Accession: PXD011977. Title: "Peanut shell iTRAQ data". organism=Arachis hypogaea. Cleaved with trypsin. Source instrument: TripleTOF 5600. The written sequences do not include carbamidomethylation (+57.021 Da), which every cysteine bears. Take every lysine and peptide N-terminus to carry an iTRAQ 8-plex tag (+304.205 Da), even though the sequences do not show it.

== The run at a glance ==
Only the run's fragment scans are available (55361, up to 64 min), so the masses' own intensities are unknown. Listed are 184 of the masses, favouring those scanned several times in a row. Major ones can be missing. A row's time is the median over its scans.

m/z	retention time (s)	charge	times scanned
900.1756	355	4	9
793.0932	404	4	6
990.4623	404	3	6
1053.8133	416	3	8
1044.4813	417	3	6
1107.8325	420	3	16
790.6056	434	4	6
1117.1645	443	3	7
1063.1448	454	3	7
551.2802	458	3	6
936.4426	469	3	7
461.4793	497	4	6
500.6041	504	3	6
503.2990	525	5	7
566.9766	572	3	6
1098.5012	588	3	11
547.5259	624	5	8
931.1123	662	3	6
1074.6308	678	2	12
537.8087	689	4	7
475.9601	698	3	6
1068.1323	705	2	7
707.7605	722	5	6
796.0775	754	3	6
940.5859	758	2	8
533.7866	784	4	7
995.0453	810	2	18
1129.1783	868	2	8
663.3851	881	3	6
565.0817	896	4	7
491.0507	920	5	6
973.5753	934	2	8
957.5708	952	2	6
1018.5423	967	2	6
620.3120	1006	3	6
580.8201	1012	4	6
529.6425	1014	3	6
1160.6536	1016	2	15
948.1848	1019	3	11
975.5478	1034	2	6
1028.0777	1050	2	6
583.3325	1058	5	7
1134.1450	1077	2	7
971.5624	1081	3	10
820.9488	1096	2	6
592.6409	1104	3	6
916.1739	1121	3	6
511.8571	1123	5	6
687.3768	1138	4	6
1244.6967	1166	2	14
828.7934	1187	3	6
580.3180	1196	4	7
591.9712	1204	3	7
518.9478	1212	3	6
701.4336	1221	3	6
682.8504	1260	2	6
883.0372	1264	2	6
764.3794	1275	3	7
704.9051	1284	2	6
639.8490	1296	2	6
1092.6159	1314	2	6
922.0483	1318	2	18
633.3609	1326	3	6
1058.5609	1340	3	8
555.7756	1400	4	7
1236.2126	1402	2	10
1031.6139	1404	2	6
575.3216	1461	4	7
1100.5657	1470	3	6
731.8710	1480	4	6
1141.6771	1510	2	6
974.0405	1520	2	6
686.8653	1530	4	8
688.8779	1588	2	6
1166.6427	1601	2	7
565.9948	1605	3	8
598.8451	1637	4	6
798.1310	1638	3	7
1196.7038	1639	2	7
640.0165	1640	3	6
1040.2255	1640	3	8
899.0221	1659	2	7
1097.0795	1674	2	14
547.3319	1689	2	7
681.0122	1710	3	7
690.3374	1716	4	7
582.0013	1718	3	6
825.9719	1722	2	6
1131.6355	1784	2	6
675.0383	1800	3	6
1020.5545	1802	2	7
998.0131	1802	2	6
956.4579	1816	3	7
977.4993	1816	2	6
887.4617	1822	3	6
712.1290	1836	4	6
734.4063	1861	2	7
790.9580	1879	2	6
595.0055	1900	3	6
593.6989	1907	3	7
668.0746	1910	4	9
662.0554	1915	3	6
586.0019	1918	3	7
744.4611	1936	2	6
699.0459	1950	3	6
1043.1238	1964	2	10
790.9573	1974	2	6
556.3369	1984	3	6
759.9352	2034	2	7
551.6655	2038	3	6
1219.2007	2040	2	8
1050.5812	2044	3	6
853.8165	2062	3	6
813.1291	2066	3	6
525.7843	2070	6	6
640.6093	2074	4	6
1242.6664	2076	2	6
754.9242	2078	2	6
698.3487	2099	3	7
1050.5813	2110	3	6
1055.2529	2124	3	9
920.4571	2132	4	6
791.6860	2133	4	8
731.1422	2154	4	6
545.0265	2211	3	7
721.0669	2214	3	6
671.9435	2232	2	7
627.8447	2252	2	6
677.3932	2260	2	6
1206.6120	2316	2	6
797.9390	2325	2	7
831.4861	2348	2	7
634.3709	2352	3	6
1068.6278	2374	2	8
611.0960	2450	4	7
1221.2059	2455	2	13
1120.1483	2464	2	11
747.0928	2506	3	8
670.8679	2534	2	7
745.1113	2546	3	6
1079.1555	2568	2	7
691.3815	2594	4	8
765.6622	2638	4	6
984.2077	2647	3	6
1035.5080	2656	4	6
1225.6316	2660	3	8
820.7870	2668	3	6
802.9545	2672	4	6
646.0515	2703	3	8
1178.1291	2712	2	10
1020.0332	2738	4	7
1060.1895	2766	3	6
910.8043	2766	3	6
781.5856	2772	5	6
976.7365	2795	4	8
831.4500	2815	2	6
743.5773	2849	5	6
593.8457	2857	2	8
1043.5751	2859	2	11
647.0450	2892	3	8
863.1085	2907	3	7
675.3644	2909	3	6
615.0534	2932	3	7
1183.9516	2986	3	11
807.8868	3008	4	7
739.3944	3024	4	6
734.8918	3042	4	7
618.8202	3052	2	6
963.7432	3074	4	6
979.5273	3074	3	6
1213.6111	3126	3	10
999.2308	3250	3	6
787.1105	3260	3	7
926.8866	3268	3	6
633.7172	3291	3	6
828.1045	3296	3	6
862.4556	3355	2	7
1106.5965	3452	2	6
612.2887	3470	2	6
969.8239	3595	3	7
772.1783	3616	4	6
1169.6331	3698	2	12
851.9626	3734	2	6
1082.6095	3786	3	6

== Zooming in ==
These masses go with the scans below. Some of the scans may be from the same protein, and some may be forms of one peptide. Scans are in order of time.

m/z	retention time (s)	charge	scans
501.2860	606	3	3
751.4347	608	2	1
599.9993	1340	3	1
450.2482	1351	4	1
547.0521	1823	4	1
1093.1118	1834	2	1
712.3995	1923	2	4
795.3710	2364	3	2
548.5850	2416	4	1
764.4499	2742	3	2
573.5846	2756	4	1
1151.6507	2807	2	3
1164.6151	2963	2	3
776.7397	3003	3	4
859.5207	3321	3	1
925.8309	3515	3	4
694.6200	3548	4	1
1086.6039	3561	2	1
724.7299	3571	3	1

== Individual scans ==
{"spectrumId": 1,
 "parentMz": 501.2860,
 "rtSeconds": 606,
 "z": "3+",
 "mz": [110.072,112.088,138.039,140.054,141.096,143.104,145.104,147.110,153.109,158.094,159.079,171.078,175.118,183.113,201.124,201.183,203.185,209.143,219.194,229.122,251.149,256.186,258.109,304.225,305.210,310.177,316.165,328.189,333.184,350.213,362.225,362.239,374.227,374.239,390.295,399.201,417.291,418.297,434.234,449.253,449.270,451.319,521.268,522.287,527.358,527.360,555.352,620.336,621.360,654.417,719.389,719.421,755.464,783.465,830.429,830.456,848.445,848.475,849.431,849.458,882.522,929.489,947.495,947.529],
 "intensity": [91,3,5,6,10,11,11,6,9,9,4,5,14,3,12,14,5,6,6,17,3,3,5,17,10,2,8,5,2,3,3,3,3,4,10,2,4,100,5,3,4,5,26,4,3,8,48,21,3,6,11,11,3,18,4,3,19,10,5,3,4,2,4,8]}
Marked peaks:
418.297,b1
110.072,immonium H
555.352,b2
521.268,y5
620.336,y6
848.445,y8
783.465,b4
175.118,y1
305.210,tag ion
390.295,a1
158.094,y1-NH3
947.529,y9
527.360,a2
316.165,y3-NH3
654.417,b3
434.234,y4
830.429,y8-H2O
882.522,b5
755.464,a4
112.088,immonium R-NH3
929.489,y9-H2O
333.184,y3
Sequences that fit:
1) LHVEVVSTSAR | 99%
From: Synaptotagmin (Ahy_A03g016421, A0A445E374)

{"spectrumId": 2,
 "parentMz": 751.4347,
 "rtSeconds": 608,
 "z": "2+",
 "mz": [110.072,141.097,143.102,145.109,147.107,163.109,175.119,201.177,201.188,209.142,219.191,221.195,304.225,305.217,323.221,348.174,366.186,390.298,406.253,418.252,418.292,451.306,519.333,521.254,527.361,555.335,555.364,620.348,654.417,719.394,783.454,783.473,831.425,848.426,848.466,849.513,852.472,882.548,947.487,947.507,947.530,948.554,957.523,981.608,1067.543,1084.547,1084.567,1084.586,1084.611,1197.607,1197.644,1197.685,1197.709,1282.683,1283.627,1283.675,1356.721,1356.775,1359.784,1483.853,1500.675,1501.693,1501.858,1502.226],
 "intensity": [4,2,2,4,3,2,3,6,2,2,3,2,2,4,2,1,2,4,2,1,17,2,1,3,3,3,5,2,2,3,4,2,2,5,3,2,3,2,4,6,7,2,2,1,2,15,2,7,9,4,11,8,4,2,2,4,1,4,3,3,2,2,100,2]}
The same neutral mass as scan 1, at another charge and at about the same time. The peaks in common include that scan's b1, b2, b3, b4, y1 and y6.
Marked peaks:
1501.858,precursor
418.292,b1
947.507,y9
555.364,b2
110.072,immonium H
390.298,a1
175.119,y1
719.394,y7
527.361,a2
783.473,b4
620.348,y6
654.417,b3
1067.543,y10-NH3
831.425,y8-NH3
1084.567,y10
882.548,b5
981.608,b6
Sequences that fit:
1) LHVEVVSTSAR | 99%
From: Synaptotagmin (Ahy_A03g016421, A0A445E374)

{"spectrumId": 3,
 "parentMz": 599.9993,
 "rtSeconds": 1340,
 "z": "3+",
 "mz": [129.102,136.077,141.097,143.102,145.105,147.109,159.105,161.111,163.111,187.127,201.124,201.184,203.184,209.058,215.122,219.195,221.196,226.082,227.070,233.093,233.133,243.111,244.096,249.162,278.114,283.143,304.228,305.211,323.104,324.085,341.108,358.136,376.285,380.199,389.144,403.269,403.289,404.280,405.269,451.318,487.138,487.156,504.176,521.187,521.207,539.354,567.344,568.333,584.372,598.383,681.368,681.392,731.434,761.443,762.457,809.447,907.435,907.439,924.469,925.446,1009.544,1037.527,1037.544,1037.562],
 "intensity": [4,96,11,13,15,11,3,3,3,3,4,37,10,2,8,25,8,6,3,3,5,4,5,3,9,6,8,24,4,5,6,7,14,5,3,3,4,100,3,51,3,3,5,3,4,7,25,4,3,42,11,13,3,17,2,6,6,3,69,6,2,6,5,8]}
Marked peaks:
404.280,b1
136.077,immonium Y
924.469,b5
451.318,y1
598.383,y2
567.344,b2
305.211,tag ion
761.443,y3
376.285,a1
681.392,b3
278.114,int YN
1037.562,b6
539.354,a2
358.136,int NQD
809.447,b4
907.439,b5-NH3
Sequences that fit:
1) VYNQDLYFK | 99%
From: Pyruvate kinase (Ahy_B02g059973, A0A445AHK9)

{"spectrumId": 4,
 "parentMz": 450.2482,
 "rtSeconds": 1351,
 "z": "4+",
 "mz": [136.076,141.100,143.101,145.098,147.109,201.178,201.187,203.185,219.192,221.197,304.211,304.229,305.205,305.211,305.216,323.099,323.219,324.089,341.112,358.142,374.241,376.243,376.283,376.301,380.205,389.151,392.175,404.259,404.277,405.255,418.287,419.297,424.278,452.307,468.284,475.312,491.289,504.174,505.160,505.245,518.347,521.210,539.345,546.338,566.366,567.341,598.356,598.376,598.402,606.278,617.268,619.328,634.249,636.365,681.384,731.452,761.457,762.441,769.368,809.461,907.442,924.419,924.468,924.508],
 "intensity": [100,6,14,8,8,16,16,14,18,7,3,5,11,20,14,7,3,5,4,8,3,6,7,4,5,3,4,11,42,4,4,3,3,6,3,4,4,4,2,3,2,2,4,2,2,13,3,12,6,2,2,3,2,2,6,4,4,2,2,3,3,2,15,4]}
The same neutral mass as scan 3, at another charge and at about the same time. Recurring here: that scan's b1, b2, b3, b4, b5, y2 and y3.
Marked peaks:
136.076,immonium Y
404.277,b1
305.211,tag ion
924.468,b5
567.341,b2
598.376,y2
376.283,a1
681.384,b3
761.457,y3
539.345,a2
907.442,b5-NH3
809.461,b4
Sequences that fit:
1) VYNQDLYFK | 99%
From: Pyruvate kinase (Ahy_B02g059973, A0A445AHK9)

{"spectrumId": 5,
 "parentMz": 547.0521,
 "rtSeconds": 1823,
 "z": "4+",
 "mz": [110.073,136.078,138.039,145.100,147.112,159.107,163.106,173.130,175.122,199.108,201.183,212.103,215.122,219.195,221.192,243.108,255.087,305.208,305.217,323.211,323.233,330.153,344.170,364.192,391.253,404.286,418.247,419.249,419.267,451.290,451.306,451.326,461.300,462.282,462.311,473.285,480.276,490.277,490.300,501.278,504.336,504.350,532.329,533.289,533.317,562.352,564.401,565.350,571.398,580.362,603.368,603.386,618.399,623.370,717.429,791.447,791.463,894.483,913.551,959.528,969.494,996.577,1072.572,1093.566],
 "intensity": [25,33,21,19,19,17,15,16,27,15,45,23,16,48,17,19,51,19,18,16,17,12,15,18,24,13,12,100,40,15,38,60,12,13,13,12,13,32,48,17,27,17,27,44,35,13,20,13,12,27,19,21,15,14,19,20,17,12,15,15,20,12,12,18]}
Marked peaks:
419.249,b1
451.326,y1
490.300,b2
136.078,immonium Y
580.362,y2
391.253,a1
717.429,b4
603.368,b3
305.217,tag ion
959.528,b6
562.352,y2-H2O
Sequences that fit:
1) NALNNQLQEYLEK | 99%
From: WIT1/2 N-terminal helical bundle domain-containing protein (Ahy_A03g016214, A0A445E2K3)

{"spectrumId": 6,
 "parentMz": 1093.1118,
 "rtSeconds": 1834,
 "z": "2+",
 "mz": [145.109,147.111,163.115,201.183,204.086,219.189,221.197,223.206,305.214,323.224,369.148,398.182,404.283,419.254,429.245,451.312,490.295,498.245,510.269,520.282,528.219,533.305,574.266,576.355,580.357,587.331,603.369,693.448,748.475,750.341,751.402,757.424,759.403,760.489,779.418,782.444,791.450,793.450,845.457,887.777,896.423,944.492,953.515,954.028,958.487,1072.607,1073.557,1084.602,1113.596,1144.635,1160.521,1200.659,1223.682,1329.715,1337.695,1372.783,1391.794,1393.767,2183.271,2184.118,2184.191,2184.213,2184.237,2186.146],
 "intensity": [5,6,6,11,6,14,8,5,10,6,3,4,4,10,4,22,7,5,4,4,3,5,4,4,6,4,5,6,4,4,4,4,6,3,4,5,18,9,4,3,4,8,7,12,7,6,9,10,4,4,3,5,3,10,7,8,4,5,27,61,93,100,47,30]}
The same neutral mass as scan 5, in a different charge state and at about the same time. Recurring here: that scan's b1, b2, b3 and y2.
Marked peaks:
451.312,y1
1084.602,precursor-NH3 2+
419.254,b1
1329.715,b9
305.214,tag ion
490.295,b2
693.448,y3
1072.607,b7
580.357,y2
603.369,b3
1200.659,b8
1113.596,y6
Sequences that fit:
1) NALNNQLQEYLEK | 90%
From: WIT1/2 N-terminal helical bundle domain-containing protein (Ahy_A03g016214, A0A445E2K3)

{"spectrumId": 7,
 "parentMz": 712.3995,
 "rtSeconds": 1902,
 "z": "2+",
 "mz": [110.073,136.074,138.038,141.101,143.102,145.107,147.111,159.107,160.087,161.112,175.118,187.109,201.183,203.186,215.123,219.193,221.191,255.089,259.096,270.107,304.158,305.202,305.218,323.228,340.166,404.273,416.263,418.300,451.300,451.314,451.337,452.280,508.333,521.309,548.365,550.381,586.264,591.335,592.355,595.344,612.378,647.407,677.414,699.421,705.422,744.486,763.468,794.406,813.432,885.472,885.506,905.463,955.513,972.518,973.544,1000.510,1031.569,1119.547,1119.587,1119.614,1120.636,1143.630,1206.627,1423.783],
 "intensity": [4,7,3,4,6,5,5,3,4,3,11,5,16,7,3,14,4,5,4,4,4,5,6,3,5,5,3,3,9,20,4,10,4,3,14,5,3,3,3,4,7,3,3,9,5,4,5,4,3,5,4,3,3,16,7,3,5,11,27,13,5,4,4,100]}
Marked peaks:
972.518,y9
175.118,y1
452.280,b1
699.421,y7
612.378,y6
885.506,y8
794.406,b4-H2O
416.263,y4
521.309,b2-H2O
955.513,y9-NH3
Sequences that fit:
1) FSWSPVGAIR | 90%
From: Uncharacterized protein (Ahy_A01g001768, A0A445EPD7)

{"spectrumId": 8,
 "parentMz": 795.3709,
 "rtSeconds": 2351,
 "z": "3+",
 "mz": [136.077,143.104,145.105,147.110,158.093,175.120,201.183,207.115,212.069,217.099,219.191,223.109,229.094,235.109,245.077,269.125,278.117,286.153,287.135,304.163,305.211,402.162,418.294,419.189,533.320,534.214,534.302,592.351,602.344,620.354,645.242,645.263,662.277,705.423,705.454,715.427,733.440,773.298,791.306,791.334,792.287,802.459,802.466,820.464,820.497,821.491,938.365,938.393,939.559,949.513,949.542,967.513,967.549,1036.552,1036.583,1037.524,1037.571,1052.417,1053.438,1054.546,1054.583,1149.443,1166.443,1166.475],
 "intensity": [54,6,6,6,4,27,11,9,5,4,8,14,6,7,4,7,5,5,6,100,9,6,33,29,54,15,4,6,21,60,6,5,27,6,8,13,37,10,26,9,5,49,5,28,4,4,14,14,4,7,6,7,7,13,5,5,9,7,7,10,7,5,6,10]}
Marked peaks: no assignments
Sequences that fit: unassigned

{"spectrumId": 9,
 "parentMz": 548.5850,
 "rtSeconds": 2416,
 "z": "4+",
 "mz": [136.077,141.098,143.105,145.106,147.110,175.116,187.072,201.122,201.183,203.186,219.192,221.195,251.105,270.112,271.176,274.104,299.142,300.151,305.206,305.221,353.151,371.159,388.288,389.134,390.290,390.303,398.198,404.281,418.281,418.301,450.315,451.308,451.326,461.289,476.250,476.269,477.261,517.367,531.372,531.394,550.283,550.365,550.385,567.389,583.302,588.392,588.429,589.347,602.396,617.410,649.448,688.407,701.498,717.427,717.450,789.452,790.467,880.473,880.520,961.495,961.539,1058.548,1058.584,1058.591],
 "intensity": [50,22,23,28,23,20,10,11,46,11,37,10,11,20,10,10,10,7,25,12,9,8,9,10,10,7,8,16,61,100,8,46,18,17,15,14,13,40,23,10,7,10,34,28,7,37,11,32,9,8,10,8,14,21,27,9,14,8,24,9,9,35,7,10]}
Marked peaks:
418.301,b1
517.367,b2
588.392,b3
589.347,y5
567.389,b5 2+
175.116,y1
476.269,y4
701.498,b4
271.176,y2-NH3
961.495,y9
789.452,y7
688.407,y6
390.303,a1
583.302,int PGDTVL
1058.584,y10
Sequences that fit:
1) LVALKPGDTVLGMIR | 99%
From: Protein PEP-RELATED DEVELOPMENT ARRESTED 1, chloroplastic (Ahy_A09g045948, A0A445BNK1)

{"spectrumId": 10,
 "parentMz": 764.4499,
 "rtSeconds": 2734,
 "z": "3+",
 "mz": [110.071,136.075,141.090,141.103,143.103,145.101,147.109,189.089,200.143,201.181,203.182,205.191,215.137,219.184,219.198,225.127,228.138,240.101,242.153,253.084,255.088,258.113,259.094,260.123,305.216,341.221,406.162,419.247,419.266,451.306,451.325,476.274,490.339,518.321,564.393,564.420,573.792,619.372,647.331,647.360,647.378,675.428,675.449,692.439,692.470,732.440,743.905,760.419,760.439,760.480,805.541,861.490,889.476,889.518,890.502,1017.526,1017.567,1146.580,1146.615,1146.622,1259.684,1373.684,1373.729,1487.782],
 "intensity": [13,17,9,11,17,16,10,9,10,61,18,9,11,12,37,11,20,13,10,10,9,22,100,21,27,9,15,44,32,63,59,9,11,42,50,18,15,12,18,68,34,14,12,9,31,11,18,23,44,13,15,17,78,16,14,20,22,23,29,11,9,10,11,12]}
Marked peaks:
889.476,b5
647.360,b3
451.306,y5-NH3 2+
451.325,y1
564.393,y2
760.439,b4
419.247,b1
518.321,b2
692.470,y3
1146.580,b7
1017.567,b6
861.490,a5
805.541,y4
675.428,y3-NH3
619.372,a3
1373.729,b9
1259.684,b8
Sequences that fit:
1) NVELEQELNLLQLK | 99%
From: WIT1/2 N-terminal helical bundle domain-containing protein (Ahy_A03g016214, A0A445E2K3)

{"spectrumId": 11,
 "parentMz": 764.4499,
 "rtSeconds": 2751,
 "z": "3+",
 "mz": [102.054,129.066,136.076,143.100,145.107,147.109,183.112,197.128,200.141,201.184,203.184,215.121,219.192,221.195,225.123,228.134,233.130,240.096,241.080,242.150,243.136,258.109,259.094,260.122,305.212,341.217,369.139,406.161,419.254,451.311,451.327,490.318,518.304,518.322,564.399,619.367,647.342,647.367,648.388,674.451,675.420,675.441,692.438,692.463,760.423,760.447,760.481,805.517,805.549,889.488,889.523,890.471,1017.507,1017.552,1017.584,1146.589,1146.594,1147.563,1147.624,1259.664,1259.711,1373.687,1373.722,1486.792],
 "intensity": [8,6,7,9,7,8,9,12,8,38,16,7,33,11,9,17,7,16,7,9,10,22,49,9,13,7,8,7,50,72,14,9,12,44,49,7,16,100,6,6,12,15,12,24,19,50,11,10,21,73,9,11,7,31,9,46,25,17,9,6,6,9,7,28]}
The same precursor as scan 10 and at about the same time. The peaks in common include that scan's b5, b6, b7, b8, b9, y2, y3 and y4.
Marked peaks:
647.367,b3
889.488,b5
451.311,y1
419.254,b1
760.447,b4
564.399,y2
518.322,b2
1017.552,b6
1486.792,b10
1146.594,b7
692.463,y3
258.109,int EQ
805.549,y4
228.134,int LN
240.096,int EQ-H2O
675.441,y3-NH3
305.212,tag ion
242.150,int LQ
102.054,immonium E
1373.722,b9
619.367,a3
341.217,int LNL
674.451,y3-H2O
1259.664,b8
Sequences that fit:
1) NVELEQELNLLQLK | 99%
From: WIT1/2 N-terminal helical bundle domain-containing protein (Ahy_A03g016214, A0A445E2K3)

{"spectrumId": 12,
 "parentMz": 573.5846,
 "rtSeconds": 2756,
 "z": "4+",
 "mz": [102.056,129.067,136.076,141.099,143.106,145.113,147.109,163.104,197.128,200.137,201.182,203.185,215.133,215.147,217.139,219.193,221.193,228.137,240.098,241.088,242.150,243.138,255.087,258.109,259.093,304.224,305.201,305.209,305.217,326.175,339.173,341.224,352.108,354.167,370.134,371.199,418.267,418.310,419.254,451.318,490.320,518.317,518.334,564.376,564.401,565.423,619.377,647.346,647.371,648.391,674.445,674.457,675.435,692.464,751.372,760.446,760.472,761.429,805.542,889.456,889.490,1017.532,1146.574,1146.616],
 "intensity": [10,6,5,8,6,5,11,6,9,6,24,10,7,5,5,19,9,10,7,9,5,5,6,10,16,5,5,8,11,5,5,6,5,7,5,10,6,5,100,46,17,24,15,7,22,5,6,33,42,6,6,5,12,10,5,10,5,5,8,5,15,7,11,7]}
The same neutral mass as scan 10, in a different charge state and at about the same time. Recurring here: scan 10's b3, b4, b5, b7, y1, y2, y3 and y4.
Marked peaks:
419.254,b1
451.318,y1
647.371,b3
518.317,b2
564.401,y2
490.320,a2
889.490,b5
675.435,y3-NH3
1146.574,b7
692.464,y3
760.446,b4
258.109,int EQ
102.056,immonium E
305.209,tag ion
805.542,y4
240.098,int EQ-H2O
1017.532,b6
619.377,a3
674.445,y3-H2O
242.150,int LQ
Sequences that fit:
1) NVELEQELNLLQLK | 99%
From: WIT1/2 N-terminal helical bundle domain-containing protein (Ahy_A03g016214, A0A445E2K3)

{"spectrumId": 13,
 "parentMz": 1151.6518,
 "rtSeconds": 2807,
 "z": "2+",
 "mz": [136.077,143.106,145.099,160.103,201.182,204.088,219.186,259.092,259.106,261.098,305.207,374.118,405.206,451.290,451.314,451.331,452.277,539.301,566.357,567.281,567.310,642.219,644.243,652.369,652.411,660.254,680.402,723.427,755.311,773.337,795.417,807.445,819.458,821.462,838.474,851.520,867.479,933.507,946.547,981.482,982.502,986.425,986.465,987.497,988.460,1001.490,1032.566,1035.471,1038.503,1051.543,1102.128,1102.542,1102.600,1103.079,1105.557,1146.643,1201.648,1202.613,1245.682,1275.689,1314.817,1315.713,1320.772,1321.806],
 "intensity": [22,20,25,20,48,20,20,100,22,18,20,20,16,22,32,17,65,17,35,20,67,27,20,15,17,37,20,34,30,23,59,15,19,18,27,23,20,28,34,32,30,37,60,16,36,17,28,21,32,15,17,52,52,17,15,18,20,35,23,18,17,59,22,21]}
Marked peaks: no assignments
Sequences that fit: no peptide assigned

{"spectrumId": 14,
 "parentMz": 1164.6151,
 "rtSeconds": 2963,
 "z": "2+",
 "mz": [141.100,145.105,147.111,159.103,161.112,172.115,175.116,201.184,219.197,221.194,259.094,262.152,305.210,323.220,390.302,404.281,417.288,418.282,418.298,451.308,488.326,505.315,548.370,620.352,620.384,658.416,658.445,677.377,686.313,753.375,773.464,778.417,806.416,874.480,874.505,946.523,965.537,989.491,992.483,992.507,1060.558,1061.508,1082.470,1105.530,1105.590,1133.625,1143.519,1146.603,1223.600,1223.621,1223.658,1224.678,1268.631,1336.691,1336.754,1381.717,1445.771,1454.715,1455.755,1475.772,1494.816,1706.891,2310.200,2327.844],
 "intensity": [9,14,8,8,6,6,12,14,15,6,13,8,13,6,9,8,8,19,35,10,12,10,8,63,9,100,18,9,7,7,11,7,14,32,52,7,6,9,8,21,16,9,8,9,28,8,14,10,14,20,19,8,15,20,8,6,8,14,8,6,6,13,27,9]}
Marked peaks:
658.416,y6
620.352,b3
874.505,y8
418.298,b1
1105.590,b7
992.507,b6
1336.691,y12
1223.621,y11
1060.558,y10
1268.631,b8
1454.715,b10
806.416,b5
305.210,tag ion
488.326,y4
175.116,y1
773.464,y7
677.377,b4
390.302,a1
262.152,y2
753.375,y13-NH3 2+
Sequences that fit:
1) ISDGEWLYADTDGILISR | 99%
From: 4-hydroxy-4-methyl-2-oxoglutarate aldolase (Ahy_B04g073672, A0A444ZR08)

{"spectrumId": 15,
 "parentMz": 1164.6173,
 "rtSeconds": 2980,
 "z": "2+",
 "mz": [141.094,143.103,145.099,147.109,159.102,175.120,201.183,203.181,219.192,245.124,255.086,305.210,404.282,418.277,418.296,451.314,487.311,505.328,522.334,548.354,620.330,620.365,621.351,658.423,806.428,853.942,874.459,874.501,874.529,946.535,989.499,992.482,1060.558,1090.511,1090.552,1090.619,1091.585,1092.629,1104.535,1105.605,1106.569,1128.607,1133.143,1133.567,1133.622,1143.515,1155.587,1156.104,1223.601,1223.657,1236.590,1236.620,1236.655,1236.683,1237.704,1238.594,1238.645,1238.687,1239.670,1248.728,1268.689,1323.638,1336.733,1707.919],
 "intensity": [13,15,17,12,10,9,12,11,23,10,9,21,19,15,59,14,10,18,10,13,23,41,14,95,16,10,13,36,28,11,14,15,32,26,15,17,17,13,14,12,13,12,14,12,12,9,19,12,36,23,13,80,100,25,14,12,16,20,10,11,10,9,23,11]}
Same precursor as scan 14 and at about the same time. The peaks in common include that scan's b1, b3, b5, b7, y1, y6, y8 and y10.
Marked peaks:
658.423,y6
418.296,b1
620.365,b3
874.501,y8
1060.558,y10
1336.733,y12
1155.587,precursor-H2O 2+
505.328,b2
806.428,b5
992.482,b6
1105.605,b7
1156.104,precursor-NH3 2+
245.124,y2-NH3
487.311,b2-H2O
175.120,y1
Sequences that fit:
1) ISDGEWLYADTDGILISR | 99%
From: 4-hydroxy-4-methyl-2-oxoglutarate aldolase (Ahy_B04g073672, A0A444ZR08)

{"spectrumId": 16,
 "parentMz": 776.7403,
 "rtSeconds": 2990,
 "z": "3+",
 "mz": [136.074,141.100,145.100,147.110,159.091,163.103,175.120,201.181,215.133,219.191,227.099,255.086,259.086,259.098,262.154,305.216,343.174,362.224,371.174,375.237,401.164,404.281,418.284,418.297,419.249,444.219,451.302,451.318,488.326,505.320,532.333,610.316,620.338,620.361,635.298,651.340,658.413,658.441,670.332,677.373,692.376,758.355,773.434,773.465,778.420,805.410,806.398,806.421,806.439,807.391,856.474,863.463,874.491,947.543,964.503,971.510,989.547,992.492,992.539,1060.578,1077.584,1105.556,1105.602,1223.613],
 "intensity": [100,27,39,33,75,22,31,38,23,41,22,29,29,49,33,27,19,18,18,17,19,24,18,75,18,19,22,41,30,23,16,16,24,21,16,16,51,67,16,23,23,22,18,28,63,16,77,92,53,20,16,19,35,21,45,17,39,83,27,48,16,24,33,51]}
Same neutral mass as scan 14, at another charge and at about the same time. Recurring here: scan 14's y1, y2, y4, y6, y7, y8, y10 and y11.
Marked peaks:
136.074,immonium Y
806.421,b5
992.492,b6
418.297,b1
159.091,immonium W
658.413,y6
1223.613,y11
1060.578,y10
964.503,a6
874.491,y8
1105.602,b7
262.154,y2
175.120,y1
488.326,y4
773.465,y7
505.320,b2
677.373,b4
620.361,b3
971.510,y9-H2O
375.237,y3
856.474,y8-H2O
Sequences that fit:
1) ISDGEWLYADTDGILISR | 99%
From: 4-hydroxy-4-methyl-2-oxoglutarate aldolase (Ahy_B04g073672, A0A444ZR08)

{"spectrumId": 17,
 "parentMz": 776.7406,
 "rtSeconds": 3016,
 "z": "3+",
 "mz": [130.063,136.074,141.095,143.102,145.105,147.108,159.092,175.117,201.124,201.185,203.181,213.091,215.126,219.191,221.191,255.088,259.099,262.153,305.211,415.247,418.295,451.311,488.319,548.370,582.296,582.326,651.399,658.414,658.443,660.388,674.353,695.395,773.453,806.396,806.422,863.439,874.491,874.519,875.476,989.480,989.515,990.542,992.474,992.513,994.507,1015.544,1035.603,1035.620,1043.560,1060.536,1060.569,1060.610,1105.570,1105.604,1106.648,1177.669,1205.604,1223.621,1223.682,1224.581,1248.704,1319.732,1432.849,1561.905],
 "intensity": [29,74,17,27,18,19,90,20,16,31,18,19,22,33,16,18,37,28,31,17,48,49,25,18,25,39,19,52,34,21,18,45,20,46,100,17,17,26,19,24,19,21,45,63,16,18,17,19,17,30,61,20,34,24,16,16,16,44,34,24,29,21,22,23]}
The same precursor as scan 16 and at about the same time. Recurring here: scan 16's y1, y2, y4, y6, y7, y8, y10 and y11.
Marked peaks:
806.422,b5
159.092,immonium W
136.074,immonium Y
992.513,b6
1060.569,y10
658.414,y6
418.295,b1
1223.621,y11
1105.570,b7
305.211,tag ion
262.153,y2
488.319,y4
175.117,y1
773.453,y7
989.515,y9
874.491,y8
1205.604,y11-H2O
Sequences that fit:
1) ISDGEWLYADTDGILISR | 99%
From: 4-hydroxy-4-methyl-2-oxoglutarate aldolase (Ahy_B04g073672, A0A444ZR08)

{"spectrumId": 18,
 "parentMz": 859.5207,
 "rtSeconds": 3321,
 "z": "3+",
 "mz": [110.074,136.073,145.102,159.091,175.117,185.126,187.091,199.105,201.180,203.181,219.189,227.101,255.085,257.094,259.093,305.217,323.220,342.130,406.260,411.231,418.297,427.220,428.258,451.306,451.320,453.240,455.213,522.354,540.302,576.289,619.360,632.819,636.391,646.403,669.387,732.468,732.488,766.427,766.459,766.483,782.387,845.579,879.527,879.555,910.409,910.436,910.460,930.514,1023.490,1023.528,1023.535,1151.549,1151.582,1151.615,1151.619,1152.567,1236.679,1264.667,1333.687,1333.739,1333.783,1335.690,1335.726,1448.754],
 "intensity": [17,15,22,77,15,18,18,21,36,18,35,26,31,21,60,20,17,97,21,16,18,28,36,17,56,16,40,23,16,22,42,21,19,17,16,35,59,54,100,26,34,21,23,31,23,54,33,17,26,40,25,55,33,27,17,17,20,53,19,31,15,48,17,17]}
Marked peaks:
732.488,y4
451.320,y1
910.436,b6
1264.667,b9
1335.690,b10
1023.528,b7
782.387,b5
1151.582,b8
522.354,y2
845.579,y5
406.260,b1
1236.679,a9
Sequences that fit:
1) TSSSDQLQIALVAILPIAK | 99%
From: AIG1-type G domain-containing protein (Ahy_B03g063372, A0A444ZX02)

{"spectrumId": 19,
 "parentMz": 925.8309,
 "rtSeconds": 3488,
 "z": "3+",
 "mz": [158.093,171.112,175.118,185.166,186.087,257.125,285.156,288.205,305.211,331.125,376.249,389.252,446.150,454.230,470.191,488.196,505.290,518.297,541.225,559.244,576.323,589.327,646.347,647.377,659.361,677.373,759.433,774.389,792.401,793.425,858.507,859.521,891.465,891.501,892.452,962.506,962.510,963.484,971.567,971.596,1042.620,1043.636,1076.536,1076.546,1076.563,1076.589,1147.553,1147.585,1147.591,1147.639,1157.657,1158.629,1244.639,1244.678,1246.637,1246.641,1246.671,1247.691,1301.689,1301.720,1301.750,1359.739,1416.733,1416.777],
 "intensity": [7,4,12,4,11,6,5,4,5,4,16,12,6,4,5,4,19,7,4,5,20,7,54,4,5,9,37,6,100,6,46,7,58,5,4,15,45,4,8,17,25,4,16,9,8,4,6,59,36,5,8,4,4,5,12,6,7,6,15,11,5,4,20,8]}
Marked peaks:
792.401,b5
891.465,b6
646.347,y6
858.507,y8
962.510,b7
759.433,y7
1147.591,b9
1042.620,y10
576.323,b3
1416.733,y14
505.290,b2
971.596,y9
376.249,b1
175.118,y1
389.252,y3
186.087,int AN
1301.720,y13
1076.546,b8
677.373,b4
1157.657,y11
589.327,y5
1246.671,b10
518.297,y4
158.093,y1-NH3
257.125,int ANA
774.389,b5-H2O
305.211,tag ion
285.156,int VAN
659.361,b4-H2O
1244.678,y12
331.125,int GSDA
288.205,y2
171.112,int VA
1359.739,b11
Sequences that fit:
1) AEATDVANAVLDGSDAIVLGAETLR | 99%
From: Pyruvate kinase (Ahy_B02g059973, A0A445AHK9)

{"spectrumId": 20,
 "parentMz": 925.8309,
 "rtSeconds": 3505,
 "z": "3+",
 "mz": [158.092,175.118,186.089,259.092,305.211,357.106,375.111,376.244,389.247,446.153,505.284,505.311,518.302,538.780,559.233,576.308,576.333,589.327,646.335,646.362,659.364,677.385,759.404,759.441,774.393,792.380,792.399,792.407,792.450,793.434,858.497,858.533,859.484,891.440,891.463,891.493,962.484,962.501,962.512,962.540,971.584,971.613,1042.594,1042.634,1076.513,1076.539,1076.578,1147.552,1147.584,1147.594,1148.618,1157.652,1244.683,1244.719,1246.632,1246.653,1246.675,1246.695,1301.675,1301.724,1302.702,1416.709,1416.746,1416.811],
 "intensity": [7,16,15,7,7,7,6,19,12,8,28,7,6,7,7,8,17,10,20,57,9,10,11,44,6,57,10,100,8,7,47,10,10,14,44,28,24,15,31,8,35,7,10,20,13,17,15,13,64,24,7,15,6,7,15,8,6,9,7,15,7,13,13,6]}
Same precursor as scan 19 and at about the same time. The peaks in common include scan 19's y7, y8, y9, y10, y11, y12, y13 and y14.
Marked peaks:
792.407,b5
646.362,y6
858.497,y8
891.463,b6
759.441,y7
971.584,y9
962.512,b7
505.284,b2
1147.594,b9
1042.634,y10
376.244,b1
576.333,b3
1076.539,b8
175.118,y1
1301.724,y13
1157.652,y11
186.089,int AN
1416.746,y14
389.247,y3
589.327,y5
677.385,b4
659.364,b4-H2O
1246.653,b10
305.211,tag ion
158.092,y1-NH3
774.393,b5-H2O
518.302,y4
1244.683,y12
Sequences that fit:
1) AEATDVANAVLDGSDAIVLGAETLR | 99%
From: Pyruvate kinase (Ahy_B02g059973, A0A445AHK9)

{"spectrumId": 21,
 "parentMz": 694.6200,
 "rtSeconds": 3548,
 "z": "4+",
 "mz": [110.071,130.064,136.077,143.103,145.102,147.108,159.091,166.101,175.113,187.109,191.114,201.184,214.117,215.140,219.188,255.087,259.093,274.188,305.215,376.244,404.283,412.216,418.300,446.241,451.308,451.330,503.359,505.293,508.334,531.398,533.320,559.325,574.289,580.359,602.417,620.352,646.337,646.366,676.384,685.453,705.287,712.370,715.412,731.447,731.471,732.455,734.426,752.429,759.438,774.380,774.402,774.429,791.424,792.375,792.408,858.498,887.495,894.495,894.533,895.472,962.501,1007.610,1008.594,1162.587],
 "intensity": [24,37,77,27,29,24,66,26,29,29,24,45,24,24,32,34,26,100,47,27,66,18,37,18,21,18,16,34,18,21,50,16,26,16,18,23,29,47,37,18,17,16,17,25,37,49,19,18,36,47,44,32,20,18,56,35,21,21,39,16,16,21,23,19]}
Same neutral mass as scan 19, in a different charge state. The peaks in common include scan 19's b1, b2, b5, b7, y7 and y8.
Marked peaks:
792.408,b5
774.402,b5-H2O
759.438,y7
858.498,y8
505.293,b2
376.244,b1
962.501,b7
Sequences that fit:
1) AEATDVANAVLDGSDAIVLGAETLR | 90%
From: Pyruvate kinase (Ahy_B02g059973, A0A445AHK9)

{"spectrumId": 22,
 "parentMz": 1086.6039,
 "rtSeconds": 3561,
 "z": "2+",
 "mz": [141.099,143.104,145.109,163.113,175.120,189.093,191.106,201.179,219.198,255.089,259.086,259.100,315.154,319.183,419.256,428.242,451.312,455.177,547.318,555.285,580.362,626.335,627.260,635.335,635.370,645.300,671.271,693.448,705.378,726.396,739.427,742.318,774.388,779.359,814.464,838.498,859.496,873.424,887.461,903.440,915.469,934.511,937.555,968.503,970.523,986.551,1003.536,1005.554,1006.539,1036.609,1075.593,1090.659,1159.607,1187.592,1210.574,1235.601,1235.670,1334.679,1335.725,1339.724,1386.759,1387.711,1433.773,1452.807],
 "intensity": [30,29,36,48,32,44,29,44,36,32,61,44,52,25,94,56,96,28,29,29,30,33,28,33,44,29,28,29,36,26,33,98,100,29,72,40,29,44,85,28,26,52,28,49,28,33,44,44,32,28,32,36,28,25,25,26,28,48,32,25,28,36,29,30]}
Marked peaks:
934.511,y8
1334.679,y12
838.498,b5
739.427,b4
626.335,b3
175.120,y1
1433.773,y13
937.555,b6
Sequences that fit:
1) SFSLVVVSDALDYLSPR | 90%
From: Uncharacterized protein (Ahy_B06g085880, A0A444YW22)

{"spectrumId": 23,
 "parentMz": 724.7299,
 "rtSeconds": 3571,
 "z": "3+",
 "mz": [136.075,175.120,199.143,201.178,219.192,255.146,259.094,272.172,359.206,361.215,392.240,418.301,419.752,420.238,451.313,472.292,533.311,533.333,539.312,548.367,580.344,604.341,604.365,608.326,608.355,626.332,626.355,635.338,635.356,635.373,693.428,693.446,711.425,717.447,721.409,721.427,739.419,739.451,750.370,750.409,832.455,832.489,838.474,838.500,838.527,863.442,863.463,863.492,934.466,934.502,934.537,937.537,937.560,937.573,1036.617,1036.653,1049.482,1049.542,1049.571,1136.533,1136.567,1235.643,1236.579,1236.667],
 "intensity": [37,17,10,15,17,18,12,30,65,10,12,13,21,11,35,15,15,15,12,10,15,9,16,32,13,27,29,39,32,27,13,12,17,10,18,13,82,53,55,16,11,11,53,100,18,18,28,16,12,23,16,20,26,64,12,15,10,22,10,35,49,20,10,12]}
Same neutral mass as scan 22, in a different charge state and at about the same time. The peaks in common include scan 22's b4, b5, b6, y1 and y8.
Marked peaks:
838.500,b5
739.419,b4
359.206,y3
750.370,y6
1136.567,y10
136.075,immonium Y
635.356,y5
608.326,b3-H2O
272.172,y2
626.355,b3
863.463,y7
937.560,b6
934.502,y8
1049.542,y9
1235.643,y11
255.146,y2-NH3
175.120,y1
472.292,y4
721.427,b4-H2O
392.240,b1
1036.617,b7
539.312,b2
199.143,int VV
Sequences that fit:
1) SFSLVVVSDALDYLSPR | 99%
From: Uncharacterized protein (Ahy_B06g085880, A0A444YW22)

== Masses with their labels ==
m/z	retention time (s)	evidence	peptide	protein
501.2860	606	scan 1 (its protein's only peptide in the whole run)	LHVEVVSTSAR	Synaptotagmin (A0A445E374) (rests on one peptide)
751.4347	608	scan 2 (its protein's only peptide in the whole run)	LHVEVVSTSAR	Synaptotagmin (A0A445E374) (rests on one peptide)
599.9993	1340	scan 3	VYNQDLYFK	Pyruvate kinase (A0A445AHK9)
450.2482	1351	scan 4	VYNQDLYFK	Pyruvate kinase (A0A445AHK9)
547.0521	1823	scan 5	NALNNQLQEYLEK	WIT1/2 N-terminal helical bundle domain-containing protein (A0A445E2K3)
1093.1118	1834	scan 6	NALNNQLQEYLEK	WIT1/2 N-terminal helical bundle domain-containing protein (A0A445E2K3)
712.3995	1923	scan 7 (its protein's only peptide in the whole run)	FSWSPVGAIR	Uncharacterized protein (A0A445EPD7) (rests on one peptide)
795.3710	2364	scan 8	not assigned	-
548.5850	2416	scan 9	LVALKPGDTVLGMIR	Protein PEP-RELATED DEVELOPMENT ARRESTED 1, chloroplastic (A0A445BNK1)
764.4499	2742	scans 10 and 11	NVELEQELNLLQLK	WIT1/2 N-terminal helical bundle domain-containing protein (A0A445E2K3)
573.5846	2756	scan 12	NVELEQELNLLQLK	WIT1/2 N-terminal helical bundle domain-containing protein (A0A445E2K3)
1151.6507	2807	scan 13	not assigned	-
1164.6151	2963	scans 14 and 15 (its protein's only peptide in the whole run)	ISDGEWLYADTDGILISR	4-hydroxy-4-methyl-2-oxoglutarate aldolase (A0A444ZR08) (rests on one peptide)
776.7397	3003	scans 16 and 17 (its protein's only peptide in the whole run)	ISDGEWLYADTDGILISR	4-hydroxy-4-methyl-2-oxoglutarate aldolase (A0A444ZR08) (rests on one peptide)
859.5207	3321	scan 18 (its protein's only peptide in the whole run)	TSSSDQLQIALVAILPIAK	AIG1-type G domain-containing protein (A0A444ZX02) (rests on one peptide)
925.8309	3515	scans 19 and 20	AEATDVANAVLDGSDAIVLGAETLR	Pyruvate kinase (A0A445AHK9)
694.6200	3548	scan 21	AEATDVANAVLDGSDAIVLGAETLR	Pyruvate kinase (A0A445AHK9)
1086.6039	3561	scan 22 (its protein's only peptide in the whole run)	SFSLVVVSDALDYLSPR	Uncharacterized protein (A0A444YW22) (rests on one peptide)
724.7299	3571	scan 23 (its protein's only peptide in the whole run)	SFSLVVVSDALDYLSPR	Uncharacterized protein (A0A444YW22) (rests on one peptide)

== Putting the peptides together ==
- Scans 3, 4, 19, 20 and 21: 2 peptides of Pyruvate kinase (Ahy_B02g059973, A0A445AHK9). These scans cover residues 328-352 and 373-381 of its 563 residues.
- Scans 5, 6, 10, 11 and 12: 2 peptides of WIT1/2 N-terminal helical bundle domain-containing protein (Ahy_A03g016214, A0A445E2K3). These scans cover residues 501-514 and 544-556 of its 1357 residues.